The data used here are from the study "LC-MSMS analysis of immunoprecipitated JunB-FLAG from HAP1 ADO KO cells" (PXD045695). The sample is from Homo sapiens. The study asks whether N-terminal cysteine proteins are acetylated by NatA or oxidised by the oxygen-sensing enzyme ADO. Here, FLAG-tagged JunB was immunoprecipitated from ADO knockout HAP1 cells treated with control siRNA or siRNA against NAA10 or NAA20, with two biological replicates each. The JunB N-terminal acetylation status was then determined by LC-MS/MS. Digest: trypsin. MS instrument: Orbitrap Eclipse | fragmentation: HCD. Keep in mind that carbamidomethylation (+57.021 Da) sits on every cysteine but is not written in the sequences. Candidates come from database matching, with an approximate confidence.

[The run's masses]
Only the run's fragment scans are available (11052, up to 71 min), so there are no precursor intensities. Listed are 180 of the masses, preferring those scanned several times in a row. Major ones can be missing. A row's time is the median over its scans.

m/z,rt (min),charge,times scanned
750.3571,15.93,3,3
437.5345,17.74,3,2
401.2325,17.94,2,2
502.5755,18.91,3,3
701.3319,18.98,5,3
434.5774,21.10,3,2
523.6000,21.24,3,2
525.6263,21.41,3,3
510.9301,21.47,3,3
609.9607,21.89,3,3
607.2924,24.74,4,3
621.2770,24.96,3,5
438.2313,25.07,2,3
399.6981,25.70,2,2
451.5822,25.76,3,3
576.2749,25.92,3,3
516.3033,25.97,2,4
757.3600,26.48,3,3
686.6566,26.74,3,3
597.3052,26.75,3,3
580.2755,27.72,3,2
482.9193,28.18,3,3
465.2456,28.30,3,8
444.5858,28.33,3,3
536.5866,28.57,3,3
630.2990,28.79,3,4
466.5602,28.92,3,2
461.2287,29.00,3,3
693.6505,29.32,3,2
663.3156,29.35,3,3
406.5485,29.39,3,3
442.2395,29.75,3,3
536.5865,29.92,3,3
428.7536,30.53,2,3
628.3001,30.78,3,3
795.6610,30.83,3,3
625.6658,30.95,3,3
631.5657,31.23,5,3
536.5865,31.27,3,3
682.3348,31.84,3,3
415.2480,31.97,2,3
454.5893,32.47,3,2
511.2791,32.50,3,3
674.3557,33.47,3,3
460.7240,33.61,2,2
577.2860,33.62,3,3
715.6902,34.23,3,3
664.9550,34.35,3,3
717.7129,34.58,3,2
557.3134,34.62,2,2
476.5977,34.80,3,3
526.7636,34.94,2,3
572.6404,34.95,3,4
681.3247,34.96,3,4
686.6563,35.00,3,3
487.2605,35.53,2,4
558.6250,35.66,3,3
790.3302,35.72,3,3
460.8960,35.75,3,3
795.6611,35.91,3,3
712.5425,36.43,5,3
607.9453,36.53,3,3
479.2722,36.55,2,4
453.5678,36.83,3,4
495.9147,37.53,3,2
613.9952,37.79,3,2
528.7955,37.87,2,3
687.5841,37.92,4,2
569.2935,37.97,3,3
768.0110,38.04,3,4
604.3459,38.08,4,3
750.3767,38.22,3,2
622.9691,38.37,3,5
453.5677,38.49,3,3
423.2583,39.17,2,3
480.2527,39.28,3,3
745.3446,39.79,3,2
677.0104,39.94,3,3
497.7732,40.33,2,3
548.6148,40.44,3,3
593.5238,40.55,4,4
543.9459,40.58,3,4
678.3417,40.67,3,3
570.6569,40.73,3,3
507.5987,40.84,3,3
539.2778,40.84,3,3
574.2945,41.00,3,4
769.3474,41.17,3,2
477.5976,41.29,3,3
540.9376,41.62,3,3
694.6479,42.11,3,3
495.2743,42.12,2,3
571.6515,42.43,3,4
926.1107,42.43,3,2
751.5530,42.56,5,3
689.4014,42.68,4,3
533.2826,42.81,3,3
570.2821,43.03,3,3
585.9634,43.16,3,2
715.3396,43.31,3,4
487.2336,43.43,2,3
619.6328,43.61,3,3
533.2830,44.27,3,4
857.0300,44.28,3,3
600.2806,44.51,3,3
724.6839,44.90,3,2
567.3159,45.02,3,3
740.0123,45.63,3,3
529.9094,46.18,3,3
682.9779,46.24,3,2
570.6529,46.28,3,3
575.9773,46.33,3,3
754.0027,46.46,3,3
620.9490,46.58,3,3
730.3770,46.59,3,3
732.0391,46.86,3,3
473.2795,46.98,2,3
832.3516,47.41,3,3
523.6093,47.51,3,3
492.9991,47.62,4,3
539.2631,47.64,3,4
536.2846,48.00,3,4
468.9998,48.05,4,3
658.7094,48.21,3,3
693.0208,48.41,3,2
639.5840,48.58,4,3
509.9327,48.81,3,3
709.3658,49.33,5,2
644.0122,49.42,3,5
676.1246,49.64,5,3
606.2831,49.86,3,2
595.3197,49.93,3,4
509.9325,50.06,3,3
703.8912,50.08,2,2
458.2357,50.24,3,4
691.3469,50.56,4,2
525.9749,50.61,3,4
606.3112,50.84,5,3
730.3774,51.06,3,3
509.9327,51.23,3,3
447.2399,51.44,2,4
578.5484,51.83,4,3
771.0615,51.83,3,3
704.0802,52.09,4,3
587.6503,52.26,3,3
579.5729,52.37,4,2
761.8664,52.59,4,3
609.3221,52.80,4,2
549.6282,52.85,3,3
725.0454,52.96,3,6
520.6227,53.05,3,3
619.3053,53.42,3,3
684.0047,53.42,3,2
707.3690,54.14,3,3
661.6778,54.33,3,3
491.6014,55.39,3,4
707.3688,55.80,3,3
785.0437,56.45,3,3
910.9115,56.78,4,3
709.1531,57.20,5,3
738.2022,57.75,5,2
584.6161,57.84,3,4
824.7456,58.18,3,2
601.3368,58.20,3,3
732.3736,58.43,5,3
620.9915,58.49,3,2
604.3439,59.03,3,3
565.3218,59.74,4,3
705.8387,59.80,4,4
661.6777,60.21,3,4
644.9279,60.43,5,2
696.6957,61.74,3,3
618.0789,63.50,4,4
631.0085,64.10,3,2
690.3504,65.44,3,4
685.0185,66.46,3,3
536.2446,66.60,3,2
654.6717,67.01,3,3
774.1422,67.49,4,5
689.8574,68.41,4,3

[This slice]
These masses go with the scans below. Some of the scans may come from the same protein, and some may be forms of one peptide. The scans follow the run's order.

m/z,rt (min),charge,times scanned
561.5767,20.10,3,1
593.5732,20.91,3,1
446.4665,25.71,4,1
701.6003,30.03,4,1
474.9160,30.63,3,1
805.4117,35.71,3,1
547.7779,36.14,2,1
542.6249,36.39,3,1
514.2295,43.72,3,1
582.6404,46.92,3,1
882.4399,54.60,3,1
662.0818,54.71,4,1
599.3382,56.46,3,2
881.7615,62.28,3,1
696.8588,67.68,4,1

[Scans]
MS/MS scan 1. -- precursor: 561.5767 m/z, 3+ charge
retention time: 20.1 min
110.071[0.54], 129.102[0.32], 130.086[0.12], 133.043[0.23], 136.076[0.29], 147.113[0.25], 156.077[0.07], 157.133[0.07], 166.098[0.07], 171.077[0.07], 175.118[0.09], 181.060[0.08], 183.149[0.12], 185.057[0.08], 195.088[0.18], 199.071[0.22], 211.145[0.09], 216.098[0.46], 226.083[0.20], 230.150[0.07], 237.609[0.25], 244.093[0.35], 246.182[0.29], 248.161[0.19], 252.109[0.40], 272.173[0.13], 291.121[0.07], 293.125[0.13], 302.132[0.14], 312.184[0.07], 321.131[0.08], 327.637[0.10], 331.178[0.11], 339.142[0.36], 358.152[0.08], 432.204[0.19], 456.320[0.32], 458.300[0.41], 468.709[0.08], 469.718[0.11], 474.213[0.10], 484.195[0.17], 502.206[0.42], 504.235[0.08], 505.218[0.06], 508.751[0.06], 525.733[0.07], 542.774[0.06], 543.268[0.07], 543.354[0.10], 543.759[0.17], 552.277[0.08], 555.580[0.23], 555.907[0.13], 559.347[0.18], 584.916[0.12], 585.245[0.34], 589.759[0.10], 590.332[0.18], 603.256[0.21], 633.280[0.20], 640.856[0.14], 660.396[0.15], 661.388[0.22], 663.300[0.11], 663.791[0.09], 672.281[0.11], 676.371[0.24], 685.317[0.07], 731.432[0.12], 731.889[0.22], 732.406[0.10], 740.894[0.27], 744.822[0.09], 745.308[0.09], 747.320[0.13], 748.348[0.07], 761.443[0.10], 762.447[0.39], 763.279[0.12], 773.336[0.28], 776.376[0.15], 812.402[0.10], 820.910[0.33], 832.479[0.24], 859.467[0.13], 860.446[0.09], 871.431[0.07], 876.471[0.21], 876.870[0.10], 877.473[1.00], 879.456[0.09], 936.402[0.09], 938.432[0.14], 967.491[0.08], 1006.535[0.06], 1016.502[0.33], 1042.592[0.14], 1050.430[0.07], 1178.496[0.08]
Peak identities:
ion	m/z
y1 +R	175.118
y2 +P	272.173
y3 +C	432.204
y5++ +TK	331.178
y6 +D	776.376
y7 +C	936.402
y7++	468.709
y8++ +N	525.733
y10 +GA	1178.496
y10++	589.759
y11++ +F	663.300
y12++ +Y	744.822
y13++ +G	773.336
b2 +HG	195.088
b3 +Y	358.152
b4 +F	505.218
b6 +GA	633.280
b7 +N	747.320
y4-NH3	543.268
precursor-H2O+++	555.580
precursor-NH3+++	555.907
immonium H	110.071
immonium C(cam)	133.043
immonium Y	136.076
Likeliest peptide: HGYFGANCDTKCPR (very high)
From: Scavenger receptor class F member 2 (SCARF2, Q96GP6)

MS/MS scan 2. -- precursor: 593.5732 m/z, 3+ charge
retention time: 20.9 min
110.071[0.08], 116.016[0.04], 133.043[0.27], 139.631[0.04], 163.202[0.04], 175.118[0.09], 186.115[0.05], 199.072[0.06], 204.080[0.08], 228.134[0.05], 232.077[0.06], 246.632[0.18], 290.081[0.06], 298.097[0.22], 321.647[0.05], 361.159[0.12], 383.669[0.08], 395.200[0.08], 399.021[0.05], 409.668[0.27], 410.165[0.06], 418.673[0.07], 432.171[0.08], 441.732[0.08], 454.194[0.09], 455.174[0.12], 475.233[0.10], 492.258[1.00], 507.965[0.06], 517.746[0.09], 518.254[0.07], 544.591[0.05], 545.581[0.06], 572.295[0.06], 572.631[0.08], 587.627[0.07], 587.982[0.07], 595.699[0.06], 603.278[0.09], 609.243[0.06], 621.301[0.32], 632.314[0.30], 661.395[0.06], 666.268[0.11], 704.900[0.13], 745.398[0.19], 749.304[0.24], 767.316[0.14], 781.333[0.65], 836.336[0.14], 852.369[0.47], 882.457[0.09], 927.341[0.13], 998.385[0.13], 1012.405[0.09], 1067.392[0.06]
Peak identities:
ion	m/z
y1 +R	175.118
y3 +GY	395.200
y4 +P	492.258
y4++	246.632
y5 +E	621.301
y6 +C	781.333
y7 +A	852.369
y8 +C	1012.405
b2 +CH	298.097
b5 +PVD	609.243
b6 +G	666.268
b7 +T	767.316
b8 +C	927.341
b9 +A	998.385
y4-NH3	475.233
b7-H2O	749.304
b8-H2O++	455.174
a1	133.043
CA-CO internal	204.080
CA internal	232.077
CE internal	290.081
immonium H	110.071
Likeliest peptide: CHPVDGTCACEPGYR (very high)
From: Scavenger receptor class F member 2 (SCARF2, Q96GP6)

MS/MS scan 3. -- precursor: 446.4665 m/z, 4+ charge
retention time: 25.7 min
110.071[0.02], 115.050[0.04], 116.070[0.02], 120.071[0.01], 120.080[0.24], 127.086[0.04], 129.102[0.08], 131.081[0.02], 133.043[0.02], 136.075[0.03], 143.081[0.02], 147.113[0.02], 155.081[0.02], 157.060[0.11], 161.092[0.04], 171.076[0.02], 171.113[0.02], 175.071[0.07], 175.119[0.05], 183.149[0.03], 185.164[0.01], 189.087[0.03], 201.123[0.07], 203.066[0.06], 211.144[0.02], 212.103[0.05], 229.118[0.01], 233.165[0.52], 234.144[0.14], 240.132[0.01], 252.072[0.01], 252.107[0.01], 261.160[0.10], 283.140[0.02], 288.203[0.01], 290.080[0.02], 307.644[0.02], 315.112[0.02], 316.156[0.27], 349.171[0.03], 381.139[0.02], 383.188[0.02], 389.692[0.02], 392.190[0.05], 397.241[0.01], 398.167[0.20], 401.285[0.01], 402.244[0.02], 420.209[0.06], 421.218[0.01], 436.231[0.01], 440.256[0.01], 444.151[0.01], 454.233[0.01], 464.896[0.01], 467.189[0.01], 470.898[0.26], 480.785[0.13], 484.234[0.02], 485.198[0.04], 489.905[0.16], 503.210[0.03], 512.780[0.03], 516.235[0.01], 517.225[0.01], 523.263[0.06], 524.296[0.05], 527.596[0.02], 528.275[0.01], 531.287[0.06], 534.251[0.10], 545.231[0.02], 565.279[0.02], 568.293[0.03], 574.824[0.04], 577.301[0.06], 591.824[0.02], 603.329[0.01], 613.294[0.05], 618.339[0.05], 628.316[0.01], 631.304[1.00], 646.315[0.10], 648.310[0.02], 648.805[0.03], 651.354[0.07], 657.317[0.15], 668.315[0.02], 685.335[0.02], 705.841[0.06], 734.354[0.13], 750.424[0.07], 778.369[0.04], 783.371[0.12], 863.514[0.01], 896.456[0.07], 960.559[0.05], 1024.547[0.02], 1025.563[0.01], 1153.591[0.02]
Peak identities:
ion	m/z
y1 +R	175.119
y2 +L	288.203
y3 +N	402.244
y4 +E	531.287
y5 +D	646.315
y6 +H	783.371
y6++	392.190
y7 +I	896.456
y8 +K	1024.547
y8++	512.780
y9 +E	1153.591
y9++	577.301
y10++ +C	657.317
y11++ +P	705.841
y11+++	470.898
y12++ +G	734.354
y12+++	489.905
y13+++ +L	527.596
b2 +SD	203.066
y6-H2O++	383.188
y9-H2O++	568.293
y10-H2O++	648.310
y10-NH3++	648.805
a2	175.071
GPC internal	315.112
GPCE internal	444.151
PCEKI internal	628.316
immonium H	110.071
immonium C(cam)	133.043
Likeliest peptide: SDLGPCEKIHDENLR (very high)
From: Luc7-like protein 3 (LUC7L3, O95232)

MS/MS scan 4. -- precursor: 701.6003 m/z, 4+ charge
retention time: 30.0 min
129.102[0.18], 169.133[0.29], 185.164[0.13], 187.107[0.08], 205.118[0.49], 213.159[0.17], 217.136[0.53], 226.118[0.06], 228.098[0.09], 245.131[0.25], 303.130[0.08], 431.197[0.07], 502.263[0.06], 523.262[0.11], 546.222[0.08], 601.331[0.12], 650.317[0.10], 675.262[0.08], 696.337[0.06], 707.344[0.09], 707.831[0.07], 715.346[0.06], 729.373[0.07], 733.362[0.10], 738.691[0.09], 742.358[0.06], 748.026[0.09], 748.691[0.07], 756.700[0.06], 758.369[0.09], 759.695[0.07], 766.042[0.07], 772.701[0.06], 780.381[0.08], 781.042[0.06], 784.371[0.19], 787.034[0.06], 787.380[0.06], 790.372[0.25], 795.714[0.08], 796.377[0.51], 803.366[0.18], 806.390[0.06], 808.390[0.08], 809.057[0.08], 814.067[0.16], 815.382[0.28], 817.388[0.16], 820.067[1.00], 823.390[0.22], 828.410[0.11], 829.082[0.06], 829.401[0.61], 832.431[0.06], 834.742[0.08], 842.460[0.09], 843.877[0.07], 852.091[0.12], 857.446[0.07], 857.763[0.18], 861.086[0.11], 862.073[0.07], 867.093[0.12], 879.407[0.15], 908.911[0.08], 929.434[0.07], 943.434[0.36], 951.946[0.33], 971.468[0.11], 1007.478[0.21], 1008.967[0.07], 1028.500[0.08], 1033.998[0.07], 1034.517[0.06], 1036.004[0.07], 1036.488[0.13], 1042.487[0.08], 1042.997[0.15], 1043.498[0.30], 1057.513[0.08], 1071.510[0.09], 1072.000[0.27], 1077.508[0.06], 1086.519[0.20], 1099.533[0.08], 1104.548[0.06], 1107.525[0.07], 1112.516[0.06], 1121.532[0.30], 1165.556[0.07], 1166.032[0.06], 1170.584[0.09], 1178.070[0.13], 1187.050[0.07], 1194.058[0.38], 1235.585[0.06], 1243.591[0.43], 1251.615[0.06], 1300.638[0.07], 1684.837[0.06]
Peak identities:
ion	m/z
y2 +VS	205.118
y26++	1251.615
y26+++	834.742
b2 +LM	245.131
b4 +GE	431.197
b5 +D	546.222
b6 +E	675.262
b7 +K	803.366
b9 +PA	971.468
b10 +A	1042.487
b11 +K	1170.584
b12++ +E	650.317
b13++ +N	707.344
b15++ +SE	815.382
b16++ +G	843.877
b17++ +A	879.407
b19++ +GA	943.434
b20++ +K	1007.478
b21++ +A	1042.997
b22++ +S	1086.519
b24++ +SA	1165.556
b25++ +G	1194.058
b25+++	796.377
b26++ +V	1243.591
b26+++	829.401
b27+++ +L	867.093
y2-H2O	187.107
y18-H2O++	808.390
b21-H2O++	1033.998
b22-H2O++	1077.508
b23-NH3++	1121.532
a2	217.136
VL-CO internal	185.164
VL internal	213.159
SSAG internal	303.130
b21++ iso1	1043.498
Likeliest peptide: LMGEDEKPAAKENSEGAGAKASSAGVLVS (very high)
From: Prefoldin subunit 2 (PFDN2, Q9UHV9)

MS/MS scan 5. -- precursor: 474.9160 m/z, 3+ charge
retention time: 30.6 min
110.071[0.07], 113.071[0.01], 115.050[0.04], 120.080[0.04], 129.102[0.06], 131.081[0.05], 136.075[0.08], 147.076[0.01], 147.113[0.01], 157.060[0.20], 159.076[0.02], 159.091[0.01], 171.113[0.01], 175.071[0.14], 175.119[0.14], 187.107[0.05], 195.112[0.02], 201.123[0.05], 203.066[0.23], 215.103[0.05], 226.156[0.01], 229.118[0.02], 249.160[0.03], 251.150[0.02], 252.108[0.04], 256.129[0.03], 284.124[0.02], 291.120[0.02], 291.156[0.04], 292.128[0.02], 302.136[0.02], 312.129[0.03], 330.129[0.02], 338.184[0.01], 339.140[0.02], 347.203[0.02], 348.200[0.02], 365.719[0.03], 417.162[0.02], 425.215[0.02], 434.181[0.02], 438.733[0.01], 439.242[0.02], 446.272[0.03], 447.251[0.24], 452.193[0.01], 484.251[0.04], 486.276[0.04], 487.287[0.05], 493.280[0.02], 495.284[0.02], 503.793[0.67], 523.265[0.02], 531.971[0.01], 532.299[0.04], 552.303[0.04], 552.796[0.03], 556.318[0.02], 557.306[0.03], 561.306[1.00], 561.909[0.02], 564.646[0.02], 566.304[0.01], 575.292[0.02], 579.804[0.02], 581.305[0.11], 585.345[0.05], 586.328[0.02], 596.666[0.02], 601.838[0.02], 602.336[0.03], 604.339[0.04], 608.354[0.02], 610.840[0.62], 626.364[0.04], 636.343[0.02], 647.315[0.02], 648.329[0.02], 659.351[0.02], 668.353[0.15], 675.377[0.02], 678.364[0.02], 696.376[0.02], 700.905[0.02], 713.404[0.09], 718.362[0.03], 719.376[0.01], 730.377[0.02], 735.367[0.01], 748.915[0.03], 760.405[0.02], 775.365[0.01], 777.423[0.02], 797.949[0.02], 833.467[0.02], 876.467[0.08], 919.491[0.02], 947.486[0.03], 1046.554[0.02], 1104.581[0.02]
Peak identities:
ion	m/z
y1 +R	175.119
y3 +TA	347.203
y6++ +QVR	365.719
y7++ +Y	447.251
y8++ +L	503.793
y9++ +D	561.306
y10++ +V	610.840
y11++ +D	668.353
b2 +SD	203.066
b3 +V	302.136
b4 +D	417.162
y4-NH3	486.276
y5-NH3	585.345
y6-NH3	713.404
y7-NH3	876.467
y7-NH3++	438.733
y8-NH3++	495.284
y9-NH3	1104.581
y9-H2O++	552.303
y9-NH3++	552.796
y10-H2O++	601.838
y11-H2O++	659.351
b3-H2O	284.124
a2	175.071
DV-CO internal	187.107
DL-CO internal	201.123
DV internal	215.103
DL internal	229.118
YQ internal	292.128
DVD internal	330.129
immonium Y	136.075
Likeliest peptide: SDVDLYQVRTAR (very high)
From: 26S proteasome non-ATPase regulatory subunit 9 (PSMD9, O00233)

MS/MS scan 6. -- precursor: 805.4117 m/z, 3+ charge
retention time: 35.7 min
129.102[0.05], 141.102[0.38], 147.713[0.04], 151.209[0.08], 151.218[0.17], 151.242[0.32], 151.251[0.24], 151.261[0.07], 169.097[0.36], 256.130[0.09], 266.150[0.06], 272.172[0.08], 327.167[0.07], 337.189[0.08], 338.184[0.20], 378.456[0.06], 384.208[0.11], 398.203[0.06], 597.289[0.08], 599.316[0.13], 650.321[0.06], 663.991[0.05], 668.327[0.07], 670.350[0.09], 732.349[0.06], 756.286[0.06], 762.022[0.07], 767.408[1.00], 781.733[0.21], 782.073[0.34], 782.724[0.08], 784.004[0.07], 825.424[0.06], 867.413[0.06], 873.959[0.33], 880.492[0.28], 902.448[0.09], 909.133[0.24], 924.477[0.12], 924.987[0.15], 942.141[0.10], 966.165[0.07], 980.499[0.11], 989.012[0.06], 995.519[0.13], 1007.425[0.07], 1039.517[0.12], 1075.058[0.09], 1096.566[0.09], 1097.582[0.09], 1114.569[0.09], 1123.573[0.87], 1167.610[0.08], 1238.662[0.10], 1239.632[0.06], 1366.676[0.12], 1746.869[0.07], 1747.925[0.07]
Peak identities:
ion	m/z
y2 +PR	272.172
y5 +PET	599.316
y6 +A	670.350
y7 +P	767.408
y7++	384.208
y8 +L	880.492
y9 +D	995.519
y10 +T	1096.566
y11 +A	1167.610
y16++	825.424
y17++ +P	873.959
y18++ +T	924.477
y19++ +E	989.012
y20++ +T	1039.517
y21++ +A	1075.058
y22++ +P	1123.573
y23+++ +P	781.733
b2 +AP	169.097
b3 +P	266.150
b4 +A	337.189
b7 +TET	668.327
y6-NH3++	327.167
y19-NH3++	980.499
y22-H2O++	1114.569
b7-H2O	650.321
a2	141.102
TPG internal	256.130
PPATET internal	597.289
y23+++ iso1	782.073
y18++ iso1	924.987
Likeliest peptide: APPATETPGPEKAATDLPAPETPR (very high)
From: Scavenger receptor class F member 2 (SCARF2, Q96GP6)

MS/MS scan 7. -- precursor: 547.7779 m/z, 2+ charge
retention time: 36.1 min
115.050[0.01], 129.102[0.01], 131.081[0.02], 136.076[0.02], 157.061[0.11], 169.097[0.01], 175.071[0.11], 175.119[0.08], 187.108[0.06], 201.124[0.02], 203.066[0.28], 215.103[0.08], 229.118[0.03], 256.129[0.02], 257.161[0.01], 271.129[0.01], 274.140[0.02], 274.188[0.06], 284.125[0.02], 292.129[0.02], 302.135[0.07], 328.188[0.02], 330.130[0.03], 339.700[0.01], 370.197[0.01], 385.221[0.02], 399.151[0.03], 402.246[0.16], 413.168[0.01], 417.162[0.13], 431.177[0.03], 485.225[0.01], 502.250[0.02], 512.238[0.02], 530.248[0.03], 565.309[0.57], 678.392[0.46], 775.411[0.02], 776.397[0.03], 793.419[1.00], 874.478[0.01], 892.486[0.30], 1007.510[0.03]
Relative to scan 5, this peptide measures about 328.18 Da lighter. Shared peaks include scan 5's b2, b3, b4 and y1. Shifted by that mass, divided by the ion's charge: that scan's y8++ to 339.700 (y5++ here).
Peak identities:
ion	m/z
y1 +R	175.119
y2 +V	274.188
y3 +Q	402.246
y4 +Y	565.309
y5 +L	678.392
y5++	339.700
y6 +D	793.419
y7 +V	892.486
y8 +D	1007.510
b2 +SD	203.066
b3 +V	302.135
b4 +D	417.162
b5 +L	530.248
y2-NH3	257.161
y3-NH3	385.221
y6-H2O	775.411
y6-NH3	776.397
y7-H2O	874.478
b3-H2O	284.125
b4-H2O	399.151
b5-H2O	512.238
a2	175.071
a3	274.140
a5	502.250
DV-CO internal	187.108
DL-CO internal	201.124
DV internal	215.103
DL internal	229.118
YQ internal	292.129
VDL internal	328.188
DVD internal	330.130
immonium Y	136.076
Likeliest peptide: SDVDLYQVR (very high)
From: 26S proteasome non-ATPase regulatory subunit 9 (PSMD9, O00233)

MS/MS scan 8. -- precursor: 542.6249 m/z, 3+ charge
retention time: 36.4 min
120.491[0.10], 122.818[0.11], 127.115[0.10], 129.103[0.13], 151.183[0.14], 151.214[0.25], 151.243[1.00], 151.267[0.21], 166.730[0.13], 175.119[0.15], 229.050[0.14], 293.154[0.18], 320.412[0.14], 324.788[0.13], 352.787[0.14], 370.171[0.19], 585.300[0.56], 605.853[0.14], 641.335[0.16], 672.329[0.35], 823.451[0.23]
Peak identities:
ion	m/z
y1 +R	175.119
y5	585.300
y5++	293.154
y6 +S	672.329
b7	641.335
Likeliest peptide: ARGEIGGLSLSPSPER (high)
From: Scavenger receptor class F member 2 (SCARF2, Q96GP6)

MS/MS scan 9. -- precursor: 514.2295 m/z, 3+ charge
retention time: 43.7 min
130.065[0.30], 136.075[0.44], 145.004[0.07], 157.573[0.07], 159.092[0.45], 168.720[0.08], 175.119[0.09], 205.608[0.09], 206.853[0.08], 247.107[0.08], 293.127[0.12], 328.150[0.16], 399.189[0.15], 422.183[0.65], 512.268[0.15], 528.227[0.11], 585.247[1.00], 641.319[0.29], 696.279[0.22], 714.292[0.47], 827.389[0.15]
Peak identities:
ion	m/z
y1 +R	175.119
y3 +SC	422.183
y4 +Y	585.247
y4++	293.127
y5 +E	714.292
b5	512.268
b6 +E	641.319
b7 +W	827.389
y5-H2O	696.279
PTE internal	328.150
PTEA internal	399.189
PTEAE internal	528.227
immonium Y	136.075
immonium W	159.092
Likeliest peptide: LPTEAEWEYSCR (very high)
From: Formylglycine-generating enzyme (SUMF1, Q8NBK3)

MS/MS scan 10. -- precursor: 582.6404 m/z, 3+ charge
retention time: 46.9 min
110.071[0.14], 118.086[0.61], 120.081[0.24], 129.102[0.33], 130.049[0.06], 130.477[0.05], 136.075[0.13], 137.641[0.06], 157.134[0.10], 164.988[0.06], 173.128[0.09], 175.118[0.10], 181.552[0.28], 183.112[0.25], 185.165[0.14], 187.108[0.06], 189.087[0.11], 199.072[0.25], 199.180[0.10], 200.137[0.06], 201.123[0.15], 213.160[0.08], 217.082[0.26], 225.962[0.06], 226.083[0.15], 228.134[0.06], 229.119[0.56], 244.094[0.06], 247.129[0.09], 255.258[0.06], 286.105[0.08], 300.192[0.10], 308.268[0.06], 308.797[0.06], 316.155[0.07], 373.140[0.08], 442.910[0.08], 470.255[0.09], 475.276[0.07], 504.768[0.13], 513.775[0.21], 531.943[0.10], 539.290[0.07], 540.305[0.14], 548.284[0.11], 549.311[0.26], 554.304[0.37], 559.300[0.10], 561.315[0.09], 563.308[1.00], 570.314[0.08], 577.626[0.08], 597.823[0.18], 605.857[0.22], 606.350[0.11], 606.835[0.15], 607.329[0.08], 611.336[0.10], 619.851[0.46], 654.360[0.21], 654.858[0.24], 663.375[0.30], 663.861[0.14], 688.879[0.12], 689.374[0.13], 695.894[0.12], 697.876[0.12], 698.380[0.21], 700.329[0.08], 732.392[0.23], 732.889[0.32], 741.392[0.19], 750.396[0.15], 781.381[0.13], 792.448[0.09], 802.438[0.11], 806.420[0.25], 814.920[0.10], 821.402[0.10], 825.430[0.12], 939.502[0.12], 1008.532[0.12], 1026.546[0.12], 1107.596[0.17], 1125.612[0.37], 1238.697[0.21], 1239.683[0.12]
Peak identities:
ion	m/z
y1 +V	118.086
y2 +E	247.129
b2 +LN	228.134
b7	792.448
b8 +F	939.502
b8++	470.255
b9 +S	1026.546
b9++	513.775
b10 +V	1125.612
b10++	563.308
b11 +I	1238.697
b11++	619.851
b12++ +S	663.375
b14++ +SS	750.396
b15++ +E	814.920
y2-H2O	229.119
y3-H2O	316.155
b4-H2O	475.276
b9-H2O	1008.532
b9-H2O++	504.768
b10-H2O	1107.596
b10-H2O++	554.304
b11-NH3++	611.336
b12-H2O++	654.360
b12-NH3++	654.858
b13-H2O++	697.876
b13-NH3++	698.380
b14-H2O++	741.392
b15-NH3++	806.420
a2	200.137
IS-CO internal	173.128
IS-H2O internal	183.112
VI-CO internal	185.165
SV internal	187.108
SE-CO internal	189.087
SE-H2O internal	199.072
IS internal	201.123
VI internal	213.160
SE internal	217.082
SVI internal	300.192
immonium H	110.071
immonium F	120.081
Likeliest peptide: LNKHGIEFSVISSSEV (very high)
From: Saccharopine dehydrogenase-like oxidoreductase (SCCPDH, Q8NBX0)

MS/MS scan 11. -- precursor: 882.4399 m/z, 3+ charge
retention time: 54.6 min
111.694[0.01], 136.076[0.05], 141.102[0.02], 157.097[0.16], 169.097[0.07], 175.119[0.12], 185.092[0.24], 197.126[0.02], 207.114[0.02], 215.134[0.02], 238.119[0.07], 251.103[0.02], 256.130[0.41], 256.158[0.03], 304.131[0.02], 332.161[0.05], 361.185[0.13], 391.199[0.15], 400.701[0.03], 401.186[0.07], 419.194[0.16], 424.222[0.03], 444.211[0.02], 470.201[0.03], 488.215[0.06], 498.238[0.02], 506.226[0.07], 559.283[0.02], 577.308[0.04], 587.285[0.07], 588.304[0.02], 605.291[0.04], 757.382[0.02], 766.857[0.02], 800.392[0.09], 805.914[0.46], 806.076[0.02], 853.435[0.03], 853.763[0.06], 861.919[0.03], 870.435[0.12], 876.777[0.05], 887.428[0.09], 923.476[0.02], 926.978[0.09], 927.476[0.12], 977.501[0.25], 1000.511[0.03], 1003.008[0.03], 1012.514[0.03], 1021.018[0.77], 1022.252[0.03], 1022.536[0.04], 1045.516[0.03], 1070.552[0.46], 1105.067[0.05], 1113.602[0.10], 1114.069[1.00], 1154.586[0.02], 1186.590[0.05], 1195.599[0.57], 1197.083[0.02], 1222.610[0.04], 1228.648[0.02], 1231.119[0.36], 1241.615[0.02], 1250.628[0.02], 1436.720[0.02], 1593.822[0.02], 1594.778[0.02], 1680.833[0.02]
Peak identities:
ion	m/z
y1 +R	175.119
y3 +AD	361.185
y7	800.392
y7++	400.701
y8 +S	887.428
y9 +L	1000.511
y10 +L	1113.602
y13++ +RED	757.382
y14++ +P	805.914
y15++ +E	870.435
y16++ +I	926.978
y17++ +T	977.501
y18++ +S	1021.018
y19++ +V	1070.552
y20++ +S	1114.069
y21++ +Y	1195.599
y22++ +A	1231.119
y23+++ +P	853.435
b2 +SP	185.092
b3 +A	256.130
b4 +Y	419.194
b5 +S	506.226
b6 +V	605.291
b17++	923.476
y15-NH3++	861.919
y20-H2O++	1105.067
y21-H2O++	1186.590
y22-NH3++	1222.610
b3-H2O	238.119
b4-H2O	401.186
b5-H2O	488.215
b6-H2O	587.285
a2	157.097
a4	391.199
PA-CO internal	141.102
PA internal	169.097
YS internal	251.103
PAY internal	332.161
immonium Y	136.076
y23+++ iso1	853.763
y16++ iso1	927.476
Likeliest peptide: SPAYSVSTIEPREDLLSPVQDADR (very high)
From: SLIT and NTRK-like protein 5 (SLITRK5, O94991)

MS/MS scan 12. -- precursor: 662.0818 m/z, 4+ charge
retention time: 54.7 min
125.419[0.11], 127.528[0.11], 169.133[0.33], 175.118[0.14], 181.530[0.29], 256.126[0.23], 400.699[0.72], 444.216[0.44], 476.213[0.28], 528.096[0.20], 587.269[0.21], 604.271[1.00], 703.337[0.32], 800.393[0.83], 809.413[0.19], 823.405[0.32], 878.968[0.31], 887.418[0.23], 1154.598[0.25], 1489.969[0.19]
The same neutral mass as scan 11, at another charge and at about the same time. The peaks in common include scan 11's b3, y1, y7, y7++ and y8.
Peak identities:
ion	m/z
y1 +R	175.118
y4 +DAD	476.213
y5 +Q	604.271
y6 +V	703.337
y7 +P	800.393
y7++	400.699
y8 +S	887.418
y8++	444.216
b3 +SPA	256.126
b15++	823.405
Likeliest peptide: SPAYSVSTIEPREDLLSPVQDADR (high)
From: SLIT and NTRK-like protein 5 (SLITRK5, O94991)

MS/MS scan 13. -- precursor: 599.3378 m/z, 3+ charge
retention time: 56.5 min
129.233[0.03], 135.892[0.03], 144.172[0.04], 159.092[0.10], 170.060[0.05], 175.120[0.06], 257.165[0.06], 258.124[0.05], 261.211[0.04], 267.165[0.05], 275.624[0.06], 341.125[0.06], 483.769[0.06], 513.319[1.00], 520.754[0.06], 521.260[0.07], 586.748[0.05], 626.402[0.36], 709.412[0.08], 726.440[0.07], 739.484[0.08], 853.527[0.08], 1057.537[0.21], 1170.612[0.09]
Peak identities:
ion	m/z
y1 +R	175.120
y4 +PLQ	513.319
y4++	257.165
y5 +I	626.402
y6 +I	739.484
y7 +N	853.527
b2 +WA	258.124
b7	726.440
b10 +GCN	1057.537
b11 +I	1170.612
b7-NH3	709.412
b10-NH3++	520.754
immonium W	159.092
b10-NH3++ iso1	521.260
Likeliest peptide: WAGKGLLGCNIIPLQR (high)
From: 26S proteasome non-ATPase regulatory subunit 9 (PSMD9, O00233)

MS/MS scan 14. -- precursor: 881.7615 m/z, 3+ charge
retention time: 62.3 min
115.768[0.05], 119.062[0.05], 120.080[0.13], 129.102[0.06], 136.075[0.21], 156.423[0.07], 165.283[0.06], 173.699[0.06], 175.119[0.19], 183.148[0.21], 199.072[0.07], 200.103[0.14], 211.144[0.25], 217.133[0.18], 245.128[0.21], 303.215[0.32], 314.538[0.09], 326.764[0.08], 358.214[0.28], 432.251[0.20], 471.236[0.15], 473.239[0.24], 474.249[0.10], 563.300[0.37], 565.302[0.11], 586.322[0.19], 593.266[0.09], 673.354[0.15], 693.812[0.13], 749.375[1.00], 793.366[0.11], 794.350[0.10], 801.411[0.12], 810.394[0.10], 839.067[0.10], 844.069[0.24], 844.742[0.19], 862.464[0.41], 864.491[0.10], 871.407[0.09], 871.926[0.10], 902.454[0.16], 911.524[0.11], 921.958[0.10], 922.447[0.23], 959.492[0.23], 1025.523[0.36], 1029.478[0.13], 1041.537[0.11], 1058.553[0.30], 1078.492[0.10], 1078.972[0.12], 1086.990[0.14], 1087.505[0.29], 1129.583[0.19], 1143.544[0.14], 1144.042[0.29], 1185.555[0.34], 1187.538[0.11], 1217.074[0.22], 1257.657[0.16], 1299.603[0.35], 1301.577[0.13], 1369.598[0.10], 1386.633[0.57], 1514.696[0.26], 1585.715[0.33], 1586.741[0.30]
Peak identities:
ion	m/z
y1 +R	175.119
y2 +K	303.215
y3 +E	432.251
y4 +M	563.300
y5 +W	749.375
y6 +I	862.464
y7 +Y	1025.523
y8 +C	1185.555
y9 +N	1299.603
y10 +S	1386.633
y10++	693.812
y11 +Q	1514.696
y12 +A	1585.715
y12++	793.366
y14++ +GV	871.407
y17++ +SQT	1029.478
y18++ +D	1086.990
y19++ +L	1143.544
y20++ +F	1217.074
y21+++ +P	844.069
b2 +LP	211.144
b3 +F	358.214
b5 +LD	586.322
b6 +S	673.354
b7 +Q	801.411
b8 +T	902.454
b9 +G	959.492
b10 +V	1058.553
b11 +A	1129.583
b12 +Q	1257.657
y10-NH3	1369.598
y18-NH3++	1078.492
b10-NH3	1041.537
a2	183.148
AQ internal	200.103
PF-CO internal	217.133
PF internal	245.128
PFLD internal	473.239
immonium F	120.080
immonium Y	136.075
y19++ iso1	1144.042
Likeliest peptide: LPFLDSQTGVAQSNCYIWMEKR (high)
From: Zinc finger protein ubi-d4 (DPF2, Q92785)

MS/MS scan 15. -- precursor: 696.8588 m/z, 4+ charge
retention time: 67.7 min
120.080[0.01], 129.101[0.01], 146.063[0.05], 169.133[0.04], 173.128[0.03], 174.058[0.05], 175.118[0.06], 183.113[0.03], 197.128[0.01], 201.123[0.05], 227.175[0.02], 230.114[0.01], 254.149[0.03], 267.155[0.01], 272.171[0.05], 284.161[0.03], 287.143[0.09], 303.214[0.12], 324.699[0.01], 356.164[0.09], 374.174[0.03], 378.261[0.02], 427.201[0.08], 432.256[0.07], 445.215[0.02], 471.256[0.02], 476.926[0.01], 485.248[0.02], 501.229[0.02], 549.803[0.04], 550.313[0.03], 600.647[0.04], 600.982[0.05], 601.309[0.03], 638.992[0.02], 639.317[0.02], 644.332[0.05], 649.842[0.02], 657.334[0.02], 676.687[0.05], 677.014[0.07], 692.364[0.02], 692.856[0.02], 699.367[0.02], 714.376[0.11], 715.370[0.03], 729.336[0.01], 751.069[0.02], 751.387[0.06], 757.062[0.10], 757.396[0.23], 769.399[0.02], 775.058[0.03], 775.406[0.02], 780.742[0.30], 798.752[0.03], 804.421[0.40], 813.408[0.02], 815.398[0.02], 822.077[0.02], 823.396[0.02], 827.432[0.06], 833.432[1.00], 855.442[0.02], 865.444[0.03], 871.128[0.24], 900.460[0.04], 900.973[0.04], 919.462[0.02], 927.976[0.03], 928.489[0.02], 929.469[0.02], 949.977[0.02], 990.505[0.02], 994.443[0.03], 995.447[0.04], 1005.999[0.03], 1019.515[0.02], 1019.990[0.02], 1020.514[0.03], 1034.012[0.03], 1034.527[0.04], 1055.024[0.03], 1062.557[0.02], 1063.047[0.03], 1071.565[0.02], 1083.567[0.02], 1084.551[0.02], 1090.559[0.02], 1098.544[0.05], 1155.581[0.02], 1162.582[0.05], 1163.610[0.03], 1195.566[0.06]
Peak identities:
ion	m/z
y1 +R	175.118
y2 +K	303.214
y3 +E	432.256
y5 +PD	644.332
y6 +A	715.370
y9++ +RNL	549.803
y15++	900.460
y15+++	600.647
y16+++ +D	638.992
y17+++ +L	676.687
y19+++ +QL	757.062
y20+++ +A	780.742
y21+++ +A	804.421
y22+++ +S	833.432
y23+++ +I	871.128
b1 +(ac)-M	174.058
b2 +I	287.143
b3 +S	374.174
b4 +A	445.215
b7 +AQL	757.396
b19+++	714.376
y14-NH3++	827.432
y17-NH3++	1005.999
y18-NH3++	1062.557
b3-H2O	356.164
b4-H2O	427.201
a1	146.063
precursor-H2O++++	692.364
IS-CO internal	173.128
IS-H2O internal	183.113
IS internal	201.123
LL internal	227.175
SAA internal	230.114
y15+++ iso1	600.982
Likeliest peptide: (ac)-MISAAQLLDELMGRDRNLAPDEKR (very high)
From: Luc7-like protein 3 (LUC7L3, O95232)

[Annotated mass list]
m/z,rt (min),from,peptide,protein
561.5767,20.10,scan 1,HGYFGANCDTKCPR,SCARF2
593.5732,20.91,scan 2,CHPVDGTCACEPGYR,SCARF2
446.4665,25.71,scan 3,SDLGPCEKIHDENLR,LUC7L3
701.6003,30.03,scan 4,LMGEDEKPAAKENSEGAGAKASSAGVLVS,PFDN2
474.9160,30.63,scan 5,SDVDLYQVRTAR,PSMD9
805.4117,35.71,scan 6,APPATETPGPEKAATDLPAPETPR,SCARF2
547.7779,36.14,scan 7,SDVDLYQVR,PSMD9
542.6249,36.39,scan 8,ARGEIGGLSLSPSPER,SCARF2
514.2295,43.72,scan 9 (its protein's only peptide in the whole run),LPTEAEWEYSCR,SUMF1 (rests on one peptide)
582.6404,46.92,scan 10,LNKHGIEFSVISSSEV,SCCPDH
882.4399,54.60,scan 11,SPAYSVSTIEPREDLLSPVQDADR,SLITRK5
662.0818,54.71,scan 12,SPAYSVSTIEPREDLLSPVQDADR,SLITRK5
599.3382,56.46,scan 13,WAGKGLLGCNIIPLQR,PSMD9
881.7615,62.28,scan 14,LPFLDSQTGVAQSNCYIWMEKR,DPF2
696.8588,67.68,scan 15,(ac)-MISAAQLLDELMGRDRNLAPDEKR,LUC7L3

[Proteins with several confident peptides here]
- Scans 1, 2, 6 and 8: 4 peptides of Scavenger receptor class F member 2 (SCARF2, Q96GP6). These scans cover residues 102-115, 251-265, 641-656 and 820-843 of its 871 residues.
- Scans 3 and 15: 2 peptides of Luc7-like protein 3 (LUC7L3, O95232). These scans cover residues 1-24 and 53-67 of its 432 residues.
- Scans 5, 7 and 13: 3 peptides of 26S proteasome non-ATPase regulatory subunit 9 (PSMD9, O00233). These scans cover residues 65-76 and 208-223 of its 223 residues.